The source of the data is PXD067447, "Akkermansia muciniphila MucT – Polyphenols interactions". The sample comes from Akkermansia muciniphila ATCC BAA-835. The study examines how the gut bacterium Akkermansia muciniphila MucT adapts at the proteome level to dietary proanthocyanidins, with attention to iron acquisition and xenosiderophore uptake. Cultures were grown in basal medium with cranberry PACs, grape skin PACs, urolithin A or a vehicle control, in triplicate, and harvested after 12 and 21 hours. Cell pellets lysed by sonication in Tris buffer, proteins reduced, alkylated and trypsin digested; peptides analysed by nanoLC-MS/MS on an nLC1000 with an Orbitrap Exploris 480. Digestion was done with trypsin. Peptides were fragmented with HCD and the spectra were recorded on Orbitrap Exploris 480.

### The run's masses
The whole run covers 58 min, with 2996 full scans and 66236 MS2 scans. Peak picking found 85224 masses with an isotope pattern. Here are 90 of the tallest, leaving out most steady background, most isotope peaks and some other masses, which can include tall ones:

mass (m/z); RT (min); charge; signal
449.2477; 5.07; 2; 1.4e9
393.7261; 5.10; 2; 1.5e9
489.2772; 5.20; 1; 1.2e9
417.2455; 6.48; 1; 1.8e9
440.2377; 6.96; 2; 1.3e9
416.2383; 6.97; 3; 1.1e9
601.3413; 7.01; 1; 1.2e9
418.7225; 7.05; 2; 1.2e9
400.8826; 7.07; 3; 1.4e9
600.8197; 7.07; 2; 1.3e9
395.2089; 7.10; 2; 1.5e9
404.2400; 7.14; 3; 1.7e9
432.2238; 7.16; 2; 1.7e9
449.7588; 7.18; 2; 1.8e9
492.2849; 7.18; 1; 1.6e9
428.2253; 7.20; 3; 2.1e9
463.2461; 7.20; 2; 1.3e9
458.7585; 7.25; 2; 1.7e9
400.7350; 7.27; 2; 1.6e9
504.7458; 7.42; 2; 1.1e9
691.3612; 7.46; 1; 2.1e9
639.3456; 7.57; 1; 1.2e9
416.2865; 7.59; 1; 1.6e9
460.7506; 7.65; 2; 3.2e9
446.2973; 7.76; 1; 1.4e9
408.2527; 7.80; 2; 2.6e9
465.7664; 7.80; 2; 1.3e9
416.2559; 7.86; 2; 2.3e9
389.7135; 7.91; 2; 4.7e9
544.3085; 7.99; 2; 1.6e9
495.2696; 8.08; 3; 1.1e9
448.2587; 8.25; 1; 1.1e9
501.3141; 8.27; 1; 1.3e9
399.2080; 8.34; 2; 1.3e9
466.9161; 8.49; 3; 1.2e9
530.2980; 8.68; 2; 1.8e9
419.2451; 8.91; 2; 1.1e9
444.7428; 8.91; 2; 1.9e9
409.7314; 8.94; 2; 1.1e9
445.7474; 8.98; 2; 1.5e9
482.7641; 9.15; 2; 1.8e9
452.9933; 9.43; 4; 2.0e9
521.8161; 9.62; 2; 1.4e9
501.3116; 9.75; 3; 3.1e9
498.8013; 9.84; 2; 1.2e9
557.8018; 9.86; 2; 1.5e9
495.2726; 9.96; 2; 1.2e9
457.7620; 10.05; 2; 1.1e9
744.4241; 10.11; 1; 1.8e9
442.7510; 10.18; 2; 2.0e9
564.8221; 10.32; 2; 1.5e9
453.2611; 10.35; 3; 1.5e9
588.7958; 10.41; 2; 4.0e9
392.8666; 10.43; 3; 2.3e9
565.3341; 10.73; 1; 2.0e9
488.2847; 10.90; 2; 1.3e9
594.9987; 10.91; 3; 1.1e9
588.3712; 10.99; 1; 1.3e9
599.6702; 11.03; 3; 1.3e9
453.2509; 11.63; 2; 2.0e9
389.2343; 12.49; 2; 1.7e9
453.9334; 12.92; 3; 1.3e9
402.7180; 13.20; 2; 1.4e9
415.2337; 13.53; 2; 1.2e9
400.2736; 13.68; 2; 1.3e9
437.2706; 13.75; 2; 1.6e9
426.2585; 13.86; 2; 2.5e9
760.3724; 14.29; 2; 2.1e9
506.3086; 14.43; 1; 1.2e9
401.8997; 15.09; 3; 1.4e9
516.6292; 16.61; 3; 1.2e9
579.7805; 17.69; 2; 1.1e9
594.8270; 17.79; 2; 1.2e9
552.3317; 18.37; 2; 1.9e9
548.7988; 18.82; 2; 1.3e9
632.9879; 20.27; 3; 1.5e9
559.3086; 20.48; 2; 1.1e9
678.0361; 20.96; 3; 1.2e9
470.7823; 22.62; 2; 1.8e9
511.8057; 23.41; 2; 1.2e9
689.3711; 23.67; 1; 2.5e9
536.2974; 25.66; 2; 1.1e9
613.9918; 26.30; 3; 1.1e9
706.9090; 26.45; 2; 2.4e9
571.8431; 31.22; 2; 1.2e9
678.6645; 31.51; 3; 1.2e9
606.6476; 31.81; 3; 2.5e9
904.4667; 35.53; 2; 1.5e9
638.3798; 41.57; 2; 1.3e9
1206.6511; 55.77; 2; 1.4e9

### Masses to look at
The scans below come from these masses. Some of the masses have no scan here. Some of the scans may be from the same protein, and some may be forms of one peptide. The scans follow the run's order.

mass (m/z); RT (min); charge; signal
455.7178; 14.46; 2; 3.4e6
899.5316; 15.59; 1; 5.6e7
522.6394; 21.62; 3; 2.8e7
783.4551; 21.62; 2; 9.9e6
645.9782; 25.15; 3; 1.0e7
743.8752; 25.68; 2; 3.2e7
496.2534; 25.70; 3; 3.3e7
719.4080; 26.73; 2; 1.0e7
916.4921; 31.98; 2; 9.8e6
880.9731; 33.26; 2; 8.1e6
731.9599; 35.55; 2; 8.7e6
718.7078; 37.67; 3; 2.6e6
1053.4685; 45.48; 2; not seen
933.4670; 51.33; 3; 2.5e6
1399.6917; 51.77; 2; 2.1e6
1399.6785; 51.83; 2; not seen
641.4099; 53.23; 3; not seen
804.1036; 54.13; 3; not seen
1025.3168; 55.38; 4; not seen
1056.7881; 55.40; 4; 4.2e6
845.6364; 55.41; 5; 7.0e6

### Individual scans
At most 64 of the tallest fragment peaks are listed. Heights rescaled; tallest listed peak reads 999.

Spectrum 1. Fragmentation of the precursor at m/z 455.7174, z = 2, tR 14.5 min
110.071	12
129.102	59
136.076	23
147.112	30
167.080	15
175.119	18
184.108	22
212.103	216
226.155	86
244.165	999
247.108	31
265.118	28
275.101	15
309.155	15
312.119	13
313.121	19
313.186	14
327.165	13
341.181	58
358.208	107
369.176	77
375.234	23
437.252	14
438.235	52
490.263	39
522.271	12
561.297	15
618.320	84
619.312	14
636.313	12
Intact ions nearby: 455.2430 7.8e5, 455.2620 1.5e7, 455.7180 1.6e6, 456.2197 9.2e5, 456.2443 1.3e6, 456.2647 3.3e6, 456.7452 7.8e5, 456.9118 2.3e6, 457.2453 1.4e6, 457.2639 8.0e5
Interpreted peaks: {"175.12": "y(1)", "375.23": "y(3)", "490.26": "y(4)", "561.30": "y(5)", "618.32": "y(6)", "358.21": "y(3)-NH3", "275.10": "b(2)-H2O", "265.12": "a(2)", "136.08": "immonium Y"}
Candidate: EYGADSLR
Chance of being right: 0.99

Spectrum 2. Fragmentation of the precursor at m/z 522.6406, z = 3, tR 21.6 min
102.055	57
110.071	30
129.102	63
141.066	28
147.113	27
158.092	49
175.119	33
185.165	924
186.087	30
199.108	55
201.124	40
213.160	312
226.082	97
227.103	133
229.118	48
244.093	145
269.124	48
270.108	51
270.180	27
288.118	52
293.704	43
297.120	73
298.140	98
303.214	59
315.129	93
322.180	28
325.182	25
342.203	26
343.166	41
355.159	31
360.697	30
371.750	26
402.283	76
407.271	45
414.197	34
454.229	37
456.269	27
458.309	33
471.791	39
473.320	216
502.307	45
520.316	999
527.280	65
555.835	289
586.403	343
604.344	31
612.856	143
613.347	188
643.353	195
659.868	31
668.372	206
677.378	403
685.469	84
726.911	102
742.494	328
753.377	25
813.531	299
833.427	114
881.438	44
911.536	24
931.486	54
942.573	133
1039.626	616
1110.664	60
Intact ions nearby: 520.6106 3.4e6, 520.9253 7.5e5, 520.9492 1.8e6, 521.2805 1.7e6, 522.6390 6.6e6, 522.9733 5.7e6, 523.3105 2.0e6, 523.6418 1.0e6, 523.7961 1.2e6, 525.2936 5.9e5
Interpreted peaks: {"147.11": "y(1)", "303.21": "y(2)", "402.28": "y(3)", "473.32": "y(4)", "586.40": "y(5)", "293.70": "y(5)²⁺", "685.47": "y(6)", "742.49": "y(7)", "371.75": "y(7)²⁺", "813.53": "y(8)", "407.27": "y(8)²⁺", "942.57": "y(9)", "471.79": "y(9)²⁺", "1039.63": "y(10)", "520.32": "y(10)²⁺", "1110.66": "y(11)", "555.84": "y(11)²⁺", "612.86": "y(12)²⁺", "677.38": "y(13)²⁺", "726.91": "y(14)²⁺", "213.16": "b(2)", "342.20": "b(3)", "527.28": "b(5)", "753.38": "b(7)", "881.44": "b(9)", "129.10": "y(1)-H2O", "604.34": "y(12)-NH3²⁺", "668.37": "y(13)-H2O²⁺", "185.17": "a(2)", "158.09": "NA-CO internal", "186.09": "NA internal", "199.11": "PE-CO internal", "201.12": "VE-CO internal", "226.08": "EN-H2O internal", "227.10": "PE internal", "229.12": "VE internal", "244.09": "EN internal", "270.18": "GVL internal", "297.12": "ENA-H2O internal", "298.14": "APE internal", "315.13": "ENA internal", "355.16": "PEAG internal", "414.20": "VENA internal", "454.23": "PEAGV internal", "102.06": "immonium E"}
Candidate: LVENAPEAGVLAVRK
Chance of being right: 0.99

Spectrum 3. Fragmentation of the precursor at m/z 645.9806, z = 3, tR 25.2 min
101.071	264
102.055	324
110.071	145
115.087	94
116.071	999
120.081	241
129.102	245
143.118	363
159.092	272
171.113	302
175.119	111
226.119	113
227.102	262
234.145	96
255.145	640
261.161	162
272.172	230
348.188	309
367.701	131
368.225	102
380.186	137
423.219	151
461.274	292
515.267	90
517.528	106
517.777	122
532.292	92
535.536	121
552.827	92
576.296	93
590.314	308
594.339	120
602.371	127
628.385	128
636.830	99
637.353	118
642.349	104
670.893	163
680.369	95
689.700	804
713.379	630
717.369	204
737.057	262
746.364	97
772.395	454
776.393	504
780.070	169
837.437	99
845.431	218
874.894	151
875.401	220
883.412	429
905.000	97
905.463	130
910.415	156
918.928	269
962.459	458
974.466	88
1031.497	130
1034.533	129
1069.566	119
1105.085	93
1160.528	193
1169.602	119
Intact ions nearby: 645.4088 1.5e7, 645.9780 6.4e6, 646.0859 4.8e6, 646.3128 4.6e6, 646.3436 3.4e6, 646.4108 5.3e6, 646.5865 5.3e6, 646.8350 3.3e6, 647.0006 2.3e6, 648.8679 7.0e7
Interpreted peaks: {"234.15": "y(2)", "348.19": "y(3)", "461.27": "y(4)", "590.31": "y(5)", "776.39": "y(6)", "962.46": "y(8)", "883.41": "y(14)²⁺", "918.93": "y(15)²⁺", "171.11": "b(2)", "717.37": "b(6)", "845.43": "b(7)", "423.22": "b(7)²⁺", "974.47": "b(8)", "1031.50": "b(9)", "1160.53": "b(10)", "129.10": "y(1)-H2O", "380.19": "y(6)-NH3²⁺", "874.89": "y(14)-NH3²⁺", "910.42": "y(15)-NH3²⁺", "143.12": "a(2)", "101.07": "immonium Q", "102.06": "immonium E", "120.08": "immonium F", "159.09": "immonium W", "875.40": "y(14)-NH3²⁺ M+1"}
Candidate: VAFRENQEGEWEINSK
Chance of being right: 0.99

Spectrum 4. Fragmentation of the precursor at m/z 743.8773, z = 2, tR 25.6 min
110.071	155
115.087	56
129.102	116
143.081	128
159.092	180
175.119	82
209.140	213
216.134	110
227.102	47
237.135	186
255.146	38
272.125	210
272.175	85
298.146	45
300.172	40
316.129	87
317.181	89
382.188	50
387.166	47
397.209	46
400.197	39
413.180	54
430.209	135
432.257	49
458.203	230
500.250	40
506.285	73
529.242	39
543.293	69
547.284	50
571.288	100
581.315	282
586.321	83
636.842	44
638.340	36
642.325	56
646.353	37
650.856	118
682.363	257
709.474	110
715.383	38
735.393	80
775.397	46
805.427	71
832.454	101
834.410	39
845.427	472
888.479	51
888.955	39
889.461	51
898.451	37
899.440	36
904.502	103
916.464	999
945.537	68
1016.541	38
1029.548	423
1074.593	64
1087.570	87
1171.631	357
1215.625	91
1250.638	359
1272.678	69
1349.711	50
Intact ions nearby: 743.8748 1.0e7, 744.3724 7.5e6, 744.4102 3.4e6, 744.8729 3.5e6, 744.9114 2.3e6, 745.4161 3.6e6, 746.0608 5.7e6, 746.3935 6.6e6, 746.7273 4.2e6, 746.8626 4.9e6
Interpreted peaks: {"175.12": "y(1)", "581.32": "y(5)", "682.36": "y(6)", "845.43": "y(7)", "916.46": "y(8)", "1029.55": "y(9)", "1215.63": "y(10)", "143.08": "b(2)", "272.13": "b(3)", "458.20": "b(4)", "571.29": "b(5)", "642.33": "b(6)", "898.45": "y(8)-H2O", "899.44": "y(8)-NH3", "115.09": "a(2)", "430.21": "a(4)", "543.29": "a(5)", "272.18": "WI-CO internal", "300.17": "WI internal", "316.13": "EW internal", "387.17": "AEW internal", "500.25": "AEWI internal", "110.07": "immonium H", "159.09": "immonium W"}
Candidate: AAEWIAYTPTAHR
Chance of being right: 0.99
Looks chimeric with: HVYAQIIDDTVGR, 2+, precursor 743.88. Ions: b(2) 237.14, b(3) 400.20, y(4) 432.26, y(5) 547.28, y(7) 775.40, y(8) 888.48, y(9) 1016.54, y(10) 1087.57, y(11) 1250.64, y(12) 1349.71

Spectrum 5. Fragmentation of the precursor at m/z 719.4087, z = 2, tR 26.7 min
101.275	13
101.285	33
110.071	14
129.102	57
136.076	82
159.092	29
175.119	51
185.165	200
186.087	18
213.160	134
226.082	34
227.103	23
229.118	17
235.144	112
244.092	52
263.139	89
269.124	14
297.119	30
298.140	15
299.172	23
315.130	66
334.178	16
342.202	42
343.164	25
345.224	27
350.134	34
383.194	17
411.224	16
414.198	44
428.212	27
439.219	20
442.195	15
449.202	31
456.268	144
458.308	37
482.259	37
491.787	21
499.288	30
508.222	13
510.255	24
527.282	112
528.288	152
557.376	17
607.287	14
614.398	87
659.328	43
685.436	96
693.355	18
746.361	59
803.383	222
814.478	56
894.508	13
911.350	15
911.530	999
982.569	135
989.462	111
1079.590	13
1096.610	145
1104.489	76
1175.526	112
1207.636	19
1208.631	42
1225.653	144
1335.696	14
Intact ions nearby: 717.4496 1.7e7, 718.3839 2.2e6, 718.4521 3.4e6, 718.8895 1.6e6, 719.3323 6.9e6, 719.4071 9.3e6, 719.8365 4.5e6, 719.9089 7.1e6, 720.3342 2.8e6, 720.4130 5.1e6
Against scan 2, this peptide measures about 128.10 Da lighter. Shared peaks include scan 2's b(2), b(3) and b(5). Moved by the same mass: that scan's y(2) to 175.12 (y(1) here), y(4) to 345.22 (y(3) here), y(5) to 458.31 (y(4) here), y(6) to 557.38 (y(5) here), y(7) to 614.40 (y(6) here).
Interpreted peaks: {"175.12": "y(1)", "345.22": "y(3)", "458.31": "y(4)", "557.38": "y(5)", "614.40": "y(6)", "685.44": "y(7)", "814.48": "y(8)", "911.53": "y(9)", "456.27": "y(9)²⁺", "982.57": "y(10)", "491.79": "y(10)²⁺", "1096.61": "y(11)", "1225.65": "y(12)", "213.16": "b(2)", "342.20": "b(3)", "527.28": "b(5)", "894.51": "y(9)-NH3", "1079.59": "y(11)-NH3", "1207.64": "y(12)-H2O", "1208.63": "y(12)-NH3", "439.22": "b(4)-NH3", "510.26": "b(5)-NH3", "185.17": "a(2)", "499.29": "a(5)", "186.09": "NA internal", "226.08": "EN-H2O internal", "227.10": "PE internal", "229.12": "VE internal", "244.09": "EN internal", "297.12": "ENA-H2O internal", "298.14": "APE internal", "315.13": "ENA internal", "414.20": "VENA internal"}
Candidate: LVENAPEAGVLAVR
Chance of being right: 0.99
Looks chimeric with: VYADWGSMPANAR, 2+, precursor 719.33. Ions: b(2) 263.14, b(3) 334.18, b(4) 449.20, y(5) 528.29, y(6) 659.33, y(7) 746.36, y(8) 803.38, y(9) 989.46, y(10) 1104.49, y(11) 1175.53

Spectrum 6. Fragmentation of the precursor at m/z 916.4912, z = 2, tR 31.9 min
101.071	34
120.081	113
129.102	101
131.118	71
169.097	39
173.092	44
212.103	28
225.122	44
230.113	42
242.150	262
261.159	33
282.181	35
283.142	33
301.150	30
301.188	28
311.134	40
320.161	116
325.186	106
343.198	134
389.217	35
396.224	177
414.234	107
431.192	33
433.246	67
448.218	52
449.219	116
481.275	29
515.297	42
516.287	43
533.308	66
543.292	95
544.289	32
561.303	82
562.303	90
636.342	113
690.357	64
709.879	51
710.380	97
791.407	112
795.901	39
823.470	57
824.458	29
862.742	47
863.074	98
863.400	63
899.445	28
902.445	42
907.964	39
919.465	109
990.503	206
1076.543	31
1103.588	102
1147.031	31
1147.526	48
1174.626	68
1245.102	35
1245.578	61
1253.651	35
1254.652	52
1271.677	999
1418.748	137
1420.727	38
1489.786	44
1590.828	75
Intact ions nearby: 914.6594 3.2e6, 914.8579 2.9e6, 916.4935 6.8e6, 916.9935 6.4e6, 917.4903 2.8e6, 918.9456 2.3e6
Interpreted peaks: {"449.22": "y(3)", "562.30": "y(4)", "690.36": "y(5)", "791.41": "y(6)", "919.47": "y(7)", "990.50": "y(8)", "1103.59": "y(9)", "1174.63": "y(10)", "1271.68": "y(11)", "636.34": "y(11)²⁺", "1418.75": "y(12)", "709.88": "y(12)²⁺", "1489.79": "y(13)", "1590.83": "y(14)", "242.15": "b(2)", "343.20": "b(3)", "414.23": "b(4)", "561.30": "b(5)", "129.10": "y(1)-H2O", "544.29": "y(4)-H2O", "902.45": "y(7)-NH3", "1254.65": "y(11)-NH3", "225.12": "b(2)-NH3", "325.19": "b(3)-H2O", "396.22": "b(4)-H2O", "543.29": "b(5)-H2O", "824.46": "b(8)-H2O", "1253.65": "b(12)-NH3", "533.31": "a(5)", "169.10": "PA internal", "173.09": "TA internal", "212.10": "QT-H2O internal", "230.11": "QT internal", "282.18": "PAL internal", "283.14": "QTA-H2O internal", "301.15": "QTA internal", "320.16": "TAF internal", "448.22": "QTAF internal", "481.28": "PALAQ internal", "101.07": "immonium Q", "120.08": "immonium F"}
Candidate: LQTAFPALAQTQLC[Propionamide]QK
Chance of being right: 0.75

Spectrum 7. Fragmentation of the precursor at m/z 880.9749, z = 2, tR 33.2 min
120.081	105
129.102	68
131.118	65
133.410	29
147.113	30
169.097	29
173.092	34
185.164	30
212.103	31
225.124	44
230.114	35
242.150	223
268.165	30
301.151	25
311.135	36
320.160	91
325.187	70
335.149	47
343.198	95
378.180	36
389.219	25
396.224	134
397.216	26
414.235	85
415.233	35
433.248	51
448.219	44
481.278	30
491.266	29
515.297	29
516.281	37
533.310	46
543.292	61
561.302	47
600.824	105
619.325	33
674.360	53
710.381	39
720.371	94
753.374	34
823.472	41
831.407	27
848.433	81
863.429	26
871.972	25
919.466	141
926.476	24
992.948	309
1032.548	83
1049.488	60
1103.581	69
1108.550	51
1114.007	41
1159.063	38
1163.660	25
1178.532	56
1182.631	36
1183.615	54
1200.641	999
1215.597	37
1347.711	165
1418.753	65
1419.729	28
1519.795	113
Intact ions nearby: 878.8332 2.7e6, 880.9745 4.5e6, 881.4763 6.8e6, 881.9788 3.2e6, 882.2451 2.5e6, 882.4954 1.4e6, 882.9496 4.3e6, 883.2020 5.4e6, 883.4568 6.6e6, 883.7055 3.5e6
Interpreted peaks: {"147.11": "y(1)", "378.18": "y(3)", "491.27": "y(4)", "619.33": "y(5)", "720.37": "y(6)", "848.43": "y(7)", "919.47": "y(8)", "1032.55": "y(9)", "1103.58": "y(10)", "1200.64": "y(11)", "600.82": "y(11)²⁺", "1347.71": "y(12)", "674.36": "y(12)²⁺", "1418.75": "y(13)", "1519.80": "y(14)", "242.15": "b(2)", "343.20": "b(3)", "414.24": "b(4)", "561.30": "b(5)", "129.10": "y(1)-H2O", "831.41": "y(7)-NH3", "1182.63": "y(11)-H2O", "1183.62": "y(11)-NH3", "225.12": "b(2)-NH3", "325.19": "b(3)-H2O", "396.22": "b(4)-H2O", "543.29": "b(5)-H2O", "533.31": "a(5)", "871.97": "precursor-H2O²⁺", "169.10": "PA internal", "173.09": "TA internal", "212.10": "QT-H2O internal", "230.11": "QT internal", "301.15": "QTA internal", "320.16": "TAF internal", "448.22": "QTAF internal", "481.28": "PALAQ internal", "120.08": "immonium F"}
Candidate: LQTAFPALAQTQLCQK
Chance of being right: 0.99

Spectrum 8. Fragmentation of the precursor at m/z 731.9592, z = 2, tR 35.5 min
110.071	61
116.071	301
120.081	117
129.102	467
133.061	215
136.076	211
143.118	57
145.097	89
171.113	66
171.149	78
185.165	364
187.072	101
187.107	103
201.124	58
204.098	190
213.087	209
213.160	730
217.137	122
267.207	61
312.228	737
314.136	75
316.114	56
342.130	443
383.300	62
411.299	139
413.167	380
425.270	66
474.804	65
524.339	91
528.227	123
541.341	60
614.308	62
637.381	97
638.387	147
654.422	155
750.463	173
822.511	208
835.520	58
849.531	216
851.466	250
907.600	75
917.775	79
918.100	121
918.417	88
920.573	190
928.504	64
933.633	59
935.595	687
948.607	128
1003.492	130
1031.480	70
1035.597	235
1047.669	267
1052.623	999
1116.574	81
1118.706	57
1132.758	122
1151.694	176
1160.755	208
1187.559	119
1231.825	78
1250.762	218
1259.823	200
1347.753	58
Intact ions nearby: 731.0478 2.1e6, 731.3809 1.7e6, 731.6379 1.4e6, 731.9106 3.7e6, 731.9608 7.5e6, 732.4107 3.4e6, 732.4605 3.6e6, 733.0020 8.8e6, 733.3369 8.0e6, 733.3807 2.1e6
Interpreted peaks: {"133.06": "y(1)", "204.10": "y(2)", "1052.62": "y(10)", "1151.69": "y(11)", "1250.76": "y(12)", "213.16": "b(2)", "312.23": "b(3)", "411.30": "b(4)", "933.63": "b(9)", "1047.67": "b(10)", "524.34": "b(10)²⁺", "1160.76": "b(11)", "1259.82": "b(12)", "187.07": "y(2)-NH3", "1035.60": "y(10)-NH3", "185.17": "a(2)", "383.30": "a(4)", "1132.76": "a(11)", "1231.83": "a(12)", "143.12": "VA-CO internal", "171.11": "VA internal", "637.38": "PGRLVN internal"}
Candidate: VIVVPGRLVNIVAN
Chance of being right: 0.99
Looks chimeric with: ALLKDLPALPDEAP, 2+, precursor 731.91. Ions: y(1) 116.07, y(2) 187.11, y(5) 528.23, b(6) 654.42, b(8) 822.51, b(9) 935.60, b(13) 1347.75

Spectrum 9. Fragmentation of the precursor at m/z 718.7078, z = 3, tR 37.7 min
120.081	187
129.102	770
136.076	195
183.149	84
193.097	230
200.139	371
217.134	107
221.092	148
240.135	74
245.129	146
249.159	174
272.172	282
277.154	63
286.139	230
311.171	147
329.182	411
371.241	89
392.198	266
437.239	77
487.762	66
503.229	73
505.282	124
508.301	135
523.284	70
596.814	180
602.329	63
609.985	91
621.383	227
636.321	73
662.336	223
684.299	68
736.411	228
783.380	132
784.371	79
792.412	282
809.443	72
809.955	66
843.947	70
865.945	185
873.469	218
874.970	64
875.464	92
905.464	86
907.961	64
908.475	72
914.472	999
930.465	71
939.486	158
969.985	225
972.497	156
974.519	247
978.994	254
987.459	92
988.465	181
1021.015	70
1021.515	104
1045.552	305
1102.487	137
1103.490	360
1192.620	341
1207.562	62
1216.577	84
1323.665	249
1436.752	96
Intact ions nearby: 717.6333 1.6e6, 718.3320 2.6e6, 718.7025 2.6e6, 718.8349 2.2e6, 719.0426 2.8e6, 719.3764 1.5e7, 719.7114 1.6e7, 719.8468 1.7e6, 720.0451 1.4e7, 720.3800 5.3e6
Interpreted peaks: {"602.33": "y(5)", "809.44": "y(14)²⁺", "874.97": "y(15)²⁺", "939.49": "y(16)²⁺", "1021.02": "y(17)²⁺", "277.15": "b(2)", "684.30": "b(5)", "129.10": "y(1)-H2O", "249.16": "a(2)", "120.08": "immonium F", "136.08": "immonium Y", "1021.52": "y(17)²⁺ M+1"}
Candidate: LYEMFMGPLKDVKPWATK
Chance of being right: 0.90
Looks chimeric with: AKEPFFLMFATHDIHVPR, 3+, precursor 719.38. Ions: b(2) 200.14, y(2) 272.17, b(3) 329.18, y(3) 371.24, y(4) 508.30, y(5) 621.38, y(6) 736.41, y(7) 873.47, y(8) 974.52, y(9) 1045.55, y(10) 1192.62, y(11) 1323.67, y(12) 1436.75

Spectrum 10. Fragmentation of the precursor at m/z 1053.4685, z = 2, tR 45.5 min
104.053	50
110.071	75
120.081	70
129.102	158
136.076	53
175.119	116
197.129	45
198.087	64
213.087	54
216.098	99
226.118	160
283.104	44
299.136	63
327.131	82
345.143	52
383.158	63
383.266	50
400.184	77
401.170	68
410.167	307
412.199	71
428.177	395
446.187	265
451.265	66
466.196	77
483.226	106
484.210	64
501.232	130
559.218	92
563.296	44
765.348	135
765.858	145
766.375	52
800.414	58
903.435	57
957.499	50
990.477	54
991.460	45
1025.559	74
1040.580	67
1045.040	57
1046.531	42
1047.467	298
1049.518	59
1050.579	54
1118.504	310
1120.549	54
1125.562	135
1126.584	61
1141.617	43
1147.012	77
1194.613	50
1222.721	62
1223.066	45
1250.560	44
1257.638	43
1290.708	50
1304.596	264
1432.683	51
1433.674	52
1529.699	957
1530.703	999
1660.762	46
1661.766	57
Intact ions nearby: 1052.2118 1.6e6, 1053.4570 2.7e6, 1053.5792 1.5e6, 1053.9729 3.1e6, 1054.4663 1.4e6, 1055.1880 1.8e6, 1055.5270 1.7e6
Interpreted peaks: {"175.12": "y(1)", "451.27": "y(3)", "800.41": "y(5)", "903.44": "y(6)", "1047.47": "y(8)", "1118.50": "y(9)", "1304.60": "y(10)", "1529.70": "y(12)", "765.35": "y(12)²⁺", "1660.76": "y(13)", "345.14": "b(3)", "446.19": "b(4)", "213.09": "b(2)-H2O", "327.13": "b(3)-H2O", "428.18": "b(4)-H2O", "559.22": "b(5)-H2O", "198.09": "TN-H2O internal", "216.10": "TN internal", "226.12": "PQ internal", "412.20": "PQW internal", "104.05": "immonium M", "136.08": "immonium Y", "1530.70": "y(12) M+1", "1661.77": "y(13) M+1"}
Candidate: ETNTMPQWAGSCWYYLR
Chance of being right: 0.99

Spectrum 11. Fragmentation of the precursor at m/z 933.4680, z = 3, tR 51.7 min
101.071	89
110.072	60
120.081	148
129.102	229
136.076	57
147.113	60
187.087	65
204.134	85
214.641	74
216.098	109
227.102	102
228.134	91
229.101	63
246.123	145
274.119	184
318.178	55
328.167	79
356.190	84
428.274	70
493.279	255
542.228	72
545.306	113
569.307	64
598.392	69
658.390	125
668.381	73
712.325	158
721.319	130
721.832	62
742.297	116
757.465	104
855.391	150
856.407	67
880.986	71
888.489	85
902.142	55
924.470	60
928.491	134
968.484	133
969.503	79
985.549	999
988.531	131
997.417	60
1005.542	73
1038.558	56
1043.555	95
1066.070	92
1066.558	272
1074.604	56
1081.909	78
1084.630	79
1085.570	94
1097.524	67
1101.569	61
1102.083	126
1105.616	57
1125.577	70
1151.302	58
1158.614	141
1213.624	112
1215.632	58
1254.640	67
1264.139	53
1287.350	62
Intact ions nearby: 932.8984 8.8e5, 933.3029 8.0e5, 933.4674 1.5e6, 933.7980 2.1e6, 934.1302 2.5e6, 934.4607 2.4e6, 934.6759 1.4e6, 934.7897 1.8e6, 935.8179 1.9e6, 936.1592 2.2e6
Interpreted peaks: {"147.11": "y(1)", "204.13": "y(2)", "318.18": "y(3)", "545.31": "y(5)", "658.39": "y(6)", "757.47": "y(7)", "985.55": "y(9)", "493.28": "y(9)²⁺", "1084.63": "y(10)", "274.12": "b(2)", "129.10": "y(1)-H2O", "246.12": "a(2)", "328.17": "VPM internal", "542.23": "PEWE internal", "668.38": "PMVIQV internal", "101.07": "immonium Q"}
Candidate: SWPEWEEALLEENTVPMVIQVNGK
Chance of being right: 0.90

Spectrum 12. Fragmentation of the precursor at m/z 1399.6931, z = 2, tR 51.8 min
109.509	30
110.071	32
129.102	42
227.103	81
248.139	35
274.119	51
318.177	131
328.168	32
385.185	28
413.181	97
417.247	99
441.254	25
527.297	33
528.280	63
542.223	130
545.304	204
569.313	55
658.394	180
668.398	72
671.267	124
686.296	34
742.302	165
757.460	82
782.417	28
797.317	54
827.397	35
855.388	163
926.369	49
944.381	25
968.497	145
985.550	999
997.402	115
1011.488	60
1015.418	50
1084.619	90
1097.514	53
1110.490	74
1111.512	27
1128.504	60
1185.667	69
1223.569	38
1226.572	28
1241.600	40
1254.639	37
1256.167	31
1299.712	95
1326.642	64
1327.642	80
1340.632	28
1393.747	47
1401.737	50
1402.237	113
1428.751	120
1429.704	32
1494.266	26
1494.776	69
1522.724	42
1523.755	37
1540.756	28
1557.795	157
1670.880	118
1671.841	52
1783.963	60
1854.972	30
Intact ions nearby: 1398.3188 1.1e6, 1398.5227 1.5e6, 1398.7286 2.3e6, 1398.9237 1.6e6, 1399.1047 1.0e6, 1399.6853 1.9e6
The same neutral mass as scan 11, in a different charge state and at about the same time. Shared peaks include scan 11's b(2), y(3), y(5), y(6), y(7), y(9) and y(10).
Interpreted peaks: {"318.18": "y(3)", "417.25": "y(4)", "545.30": "y(5)", "658.39": "y(6)", "757.46": "y(7)", "985.55": "y(9)", "1084.62": "y(10)", "1185.67": "y(11)", "1299.71": "y(12)", "1428.75": "y(13)", "1557.80": "y(14)", "1670.88": "y(15)", "1783.96": "y(16)", "274.12": "b(2)", "686.30": "b(5)", "944.38": "b(7)", "1015.42": "b(8)", "1128.50": "b(9)", "129.10": "y(1)-H2O", "528.28": "y(5)-NH3", "1540.76": "y(14)-NH3", "926.37": "b(7)-H2O", "997.40": "b(8)-H2O", "1110.49": "b(9)-H2O", "1223.57": "b(10)-H2O", "227.10": "PE internal", "328.17": "VPM internal", "413.18": "WPE internal", "441.25": "PMVI internal", "542.22": "PEWE internal", "569.31": "PMVIQ internal", "671.27": "PEWEE internal", "742.30": "PEWEEA internal"}
Candidate: SWPEWEEALLEENTVPMVIQVNGK
Chance of being right: 0.99

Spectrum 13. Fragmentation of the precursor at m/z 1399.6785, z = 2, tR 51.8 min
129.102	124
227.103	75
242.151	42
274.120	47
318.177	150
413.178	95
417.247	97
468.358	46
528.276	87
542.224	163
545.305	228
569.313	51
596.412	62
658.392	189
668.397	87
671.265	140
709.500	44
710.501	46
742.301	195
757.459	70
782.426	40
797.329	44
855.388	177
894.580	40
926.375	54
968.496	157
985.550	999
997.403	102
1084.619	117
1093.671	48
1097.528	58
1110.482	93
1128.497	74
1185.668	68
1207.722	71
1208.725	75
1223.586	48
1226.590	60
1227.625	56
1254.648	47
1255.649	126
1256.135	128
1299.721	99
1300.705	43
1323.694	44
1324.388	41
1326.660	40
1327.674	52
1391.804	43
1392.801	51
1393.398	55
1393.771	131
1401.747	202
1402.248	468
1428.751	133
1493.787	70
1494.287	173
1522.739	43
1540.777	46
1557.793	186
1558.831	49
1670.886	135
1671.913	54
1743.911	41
Same precursor as scan 12 and at about the same time. The peaks in common include that scan's y(7), y(9), y(10), y(11), y(12), y(13), y(14) and y(15).
Interpreted peaks: {"318.18": "y(3)", "417.25": "y(4)", "545.31": "y(5)", "658.39": "y(6)", "757.46": "y(7)", "985.55": "y(9)", "1084.62": "y(10)", "1185.67": "y(11)", "1299.72": "y(12)", "1428.75": "y(13)", "1557.79": "y(14)", "1670.89": "y(15)", "274.12": "b(2)", "1128.50": "b(9)", "129.10": "y(1)-H2O", "528.28": "y(5)-NH3", "1540.78": "y(14)-NH3", "797.33": "b(6)-H2O", "926.38": "b(7)-H2O", "997.40": "b(8)-H2O", "1110.48": "b(9)-H2O", "1223.59": "b(10)-H2O", "227.10": "PE internal", "242.15": "IQ internal", "542.22": "PEWE internal", "569.31": "PMVIQ internal", "671.27": "PEWEE internal", "742.30": "PEWEEA internal"}
Candidate: SWPEWEEALLEENTVPMVIQVNGK
Chance of being right: 0.90

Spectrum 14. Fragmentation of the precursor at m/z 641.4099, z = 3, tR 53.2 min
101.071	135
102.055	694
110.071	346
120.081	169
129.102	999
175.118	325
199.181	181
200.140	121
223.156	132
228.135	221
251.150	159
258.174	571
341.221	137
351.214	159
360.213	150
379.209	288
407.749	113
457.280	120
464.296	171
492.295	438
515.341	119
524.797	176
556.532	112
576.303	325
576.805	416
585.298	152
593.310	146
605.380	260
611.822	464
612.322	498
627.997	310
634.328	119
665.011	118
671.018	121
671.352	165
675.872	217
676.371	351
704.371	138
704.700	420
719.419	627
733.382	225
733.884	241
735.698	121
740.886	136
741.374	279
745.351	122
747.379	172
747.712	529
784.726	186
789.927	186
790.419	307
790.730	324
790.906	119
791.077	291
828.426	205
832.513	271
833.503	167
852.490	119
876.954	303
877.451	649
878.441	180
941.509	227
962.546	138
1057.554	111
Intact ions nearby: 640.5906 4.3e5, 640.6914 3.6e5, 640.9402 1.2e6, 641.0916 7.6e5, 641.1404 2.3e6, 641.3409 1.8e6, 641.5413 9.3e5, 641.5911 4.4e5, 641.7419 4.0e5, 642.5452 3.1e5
Interpreted peaks: -
Candidate: none found

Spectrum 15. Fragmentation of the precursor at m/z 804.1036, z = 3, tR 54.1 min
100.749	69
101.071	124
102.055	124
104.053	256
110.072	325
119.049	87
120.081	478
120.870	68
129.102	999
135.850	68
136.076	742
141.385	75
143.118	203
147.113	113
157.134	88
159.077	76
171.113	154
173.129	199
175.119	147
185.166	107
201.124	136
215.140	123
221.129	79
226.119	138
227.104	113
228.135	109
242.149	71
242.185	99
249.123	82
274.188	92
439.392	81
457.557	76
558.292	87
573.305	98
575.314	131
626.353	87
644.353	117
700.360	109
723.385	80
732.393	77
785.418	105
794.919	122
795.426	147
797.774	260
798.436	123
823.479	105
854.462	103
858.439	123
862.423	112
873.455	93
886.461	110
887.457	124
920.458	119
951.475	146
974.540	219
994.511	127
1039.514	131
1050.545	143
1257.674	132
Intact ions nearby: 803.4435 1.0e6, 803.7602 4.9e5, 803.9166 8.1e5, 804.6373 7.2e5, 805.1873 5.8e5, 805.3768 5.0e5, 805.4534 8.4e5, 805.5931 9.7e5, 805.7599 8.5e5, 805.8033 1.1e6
Interpreted peaks: -
Candidate: no reliable match

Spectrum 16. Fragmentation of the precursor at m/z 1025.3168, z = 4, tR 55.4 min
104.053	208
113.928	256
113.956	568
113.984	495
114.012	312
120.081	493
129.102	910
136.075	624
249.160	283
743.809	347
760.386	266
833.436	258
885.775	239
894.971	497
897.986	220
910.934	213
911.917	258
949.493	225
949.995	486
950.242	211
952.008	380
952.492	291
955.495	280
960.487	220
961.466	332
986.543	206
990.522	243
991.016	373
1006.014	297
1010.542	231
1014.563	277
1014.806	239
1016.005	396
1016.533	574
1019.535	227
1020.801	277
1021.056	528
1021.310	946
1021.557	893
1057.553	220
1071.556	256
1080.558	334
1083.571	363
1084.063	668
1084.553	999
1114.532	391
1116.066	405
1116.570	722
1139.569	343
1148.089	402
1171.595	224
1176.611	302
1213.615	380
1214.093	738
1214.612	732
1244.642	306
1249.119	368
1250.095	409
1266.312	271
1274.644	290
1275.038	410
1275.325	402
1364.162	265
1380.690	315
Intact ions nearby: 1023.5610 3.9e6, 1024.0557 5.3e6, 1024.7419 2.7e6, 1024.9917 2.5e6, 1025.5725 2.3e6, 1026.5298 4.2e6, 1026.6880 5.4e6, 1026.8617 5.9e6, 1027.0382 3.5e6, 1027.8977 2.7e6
Interpreted peaks: -
Candidate: no reliable match

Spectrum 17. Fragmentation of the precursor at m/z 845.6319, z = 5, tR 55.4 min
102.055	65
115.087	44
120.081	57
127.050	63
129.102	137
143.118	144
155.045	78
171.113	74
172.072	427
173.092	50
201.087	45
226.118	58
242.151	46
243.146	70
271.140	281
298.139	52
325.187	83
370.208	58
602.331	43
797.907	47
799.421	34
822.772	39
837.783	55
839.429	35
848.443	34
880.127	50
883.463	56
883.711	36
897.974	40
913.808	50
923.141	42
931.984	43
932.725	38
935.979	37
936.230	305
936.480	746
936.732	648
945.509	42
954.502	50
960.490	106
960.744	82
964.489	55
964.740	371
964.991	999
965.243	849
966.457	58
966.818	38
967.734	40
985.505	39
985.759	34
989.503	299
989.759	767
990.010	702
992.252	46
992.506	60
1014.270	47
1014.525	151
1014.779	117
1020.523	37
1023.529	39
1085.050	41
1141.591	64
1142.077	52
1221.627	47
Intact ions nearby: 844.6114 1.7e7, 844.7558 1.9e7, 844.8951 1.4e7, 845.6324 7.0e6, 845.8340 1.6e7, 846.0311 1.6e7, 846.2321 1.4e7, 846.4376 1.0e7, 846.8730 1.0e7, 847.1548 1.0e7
Interpreted peaks: {"602.33": "y(5)", "172.07": "b(2)", "271.14": "b(3)", "370.21": "b(4)", "129.10": "y(1)-H2O", "155.05": "b(2)-NH3", "243.15": "a(3)", "102.06": "immonium E", "120.08": "immonium F"}
Candidate: GNVVNPDDIVREYGADSLRLYEMFMGPLKDVKPWATK
Chance of being right: 0.60

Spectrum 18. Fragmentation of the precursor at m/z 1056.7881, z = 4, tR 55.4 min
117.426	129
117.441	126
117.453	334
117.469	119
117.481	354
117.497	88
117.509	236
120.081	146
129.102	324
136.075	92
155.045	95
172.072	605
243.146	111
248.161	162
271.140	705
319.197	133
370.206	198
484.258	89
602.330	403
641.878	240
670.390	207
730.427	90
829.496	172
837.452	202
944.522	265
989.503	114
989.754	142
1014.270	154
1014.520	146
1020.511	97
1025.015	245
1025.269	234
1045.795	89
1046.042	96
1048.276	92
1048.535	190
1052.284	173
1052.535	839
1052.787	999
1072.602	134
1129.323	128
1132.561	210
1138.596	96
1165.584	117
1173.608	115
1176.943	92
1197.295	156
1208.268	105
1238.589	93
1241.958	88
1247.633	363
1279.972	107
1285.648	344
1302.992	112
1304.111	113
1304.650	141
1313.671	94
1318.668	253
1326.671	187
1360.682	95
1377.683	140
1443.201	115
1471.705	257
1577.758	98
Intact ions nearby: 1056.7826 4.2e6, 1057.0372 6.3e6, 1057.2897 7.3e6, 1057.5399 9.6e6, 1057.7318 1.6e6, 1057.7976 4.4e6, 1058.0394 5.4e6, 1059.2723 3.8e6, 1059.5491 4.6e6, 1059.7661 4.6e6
Interpreted peaks: {"248.16": "y(2)", "319.20": "y(3)", "602.33": "y(5)", "730.43": "y(6)", "829.50": "y(7)", "944.52": "y(8)", "1072.60": "y(9)", "641.88": "y(11)²⁺", "670.39": "y(12)²⁺", "837.45": "y(21)³⁺", "1138.60": "y(29)³⁺", "1176.94": "y(30)³⁺", "1247.63": "y(32)³⁺", "1285.65": "y(33)³⁺", "1318.67": "y(34)³⁺", "172.07": "b(2)", "271.14": "b(3)", "370.21": "b(4)", "484.26": "b(5)", "1471.71": "b(13)", "1238.59": "b(22)²⁺", "1304.11": "b(23)²⁺", "1377.68": "b(24)²⁺", "1443.20": "b(25)²⁺", "1132.56": "b(30)³⁺", "1165.58": "b(31)³⁺", "1208.27": "b(32)³⁺", "129.10": "y(1)-H2O", "1304.65": "y(22)-NH3²⁺", "155.05": "b(2)-NH3", "243.15": "a(3)", "1052.28": "precursor-H2O⁴⁺", "1052.54": "precursor-NH3⁴⁺", "120.08": "immonium F", "136.08": "immonium Y", "1052.79": "precursor-NH3⁴⁺ M+1"}
Candidate: GNVVNPDDIVREYGADSLRLYEMFMGPLKDVKPWATK
Chance of being right: 0.99

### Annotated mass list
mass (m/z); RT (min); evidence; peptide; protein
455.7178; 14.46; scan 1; EYGADSLR; leuS
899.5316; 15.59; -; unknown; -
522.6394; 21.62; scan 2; LVENAPEAGVLAVRK; leuS
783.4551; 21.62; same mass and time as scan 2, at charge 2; LVENAPEAGVLAVRK; leuS
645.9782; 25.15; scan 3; VAFRENQEGEWEINSK; leuS
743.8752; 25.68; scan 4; AAEWIAYTPTAHR; leuS
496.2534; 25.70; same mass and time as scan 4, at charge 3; AAEWIAYTPTAHR; leuS
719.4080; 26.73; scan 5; LVENAPEAGVLAVR; leuS
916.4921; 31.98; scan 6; LQTAFPALAQTQLC[Propionamide]QK (uncertain); leuS, if the peptide is right
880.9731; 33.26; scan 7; LQTAFPALAQTQLCQK; leuS
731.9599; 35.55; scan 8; VIVVPGRLVNIVAN; leuS
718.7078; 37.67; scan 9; LYEMFMGPLKDVKPWATK; leuS
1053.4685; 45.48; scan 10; ETNTMPQWAGSCWYYLR; leuS
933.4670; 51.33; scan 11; SWPEWEEALLEENTVPMVIQVNGK; leuS
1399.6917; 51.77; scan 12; SWPEWEEALLEENTVPMVIQVNGK; leuS
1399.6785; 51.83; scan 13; SWPEWEEALLEENTVPMVIQVNGK; leuS
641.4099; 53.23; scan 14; unknown; -
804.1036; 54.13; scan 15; unknown; -
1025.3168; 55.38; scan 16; unknown; -
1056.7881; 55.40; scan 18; GNVVNPDDIVREYGADSLRLYEMFMGPLKDVKPWATK; leuS
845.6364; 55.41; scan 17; GNVVNPDDIVREYGADSLRLYEMFMGPLKDVKPWATK (uncertain); leuS, if the peptide is right

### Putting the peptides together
- Scans 1, 2, 3, 4, 5, 7, 8, 9, 10, 11, 12, 13 and 18: 11 peptides of Leucine--tRNA ligase (leuS, B2UM29). These scans cover residues 505-534, 621-657, 672-702, 767-806 and 844-857 of its 857 residues. Scans 6 and 17 may belong here too.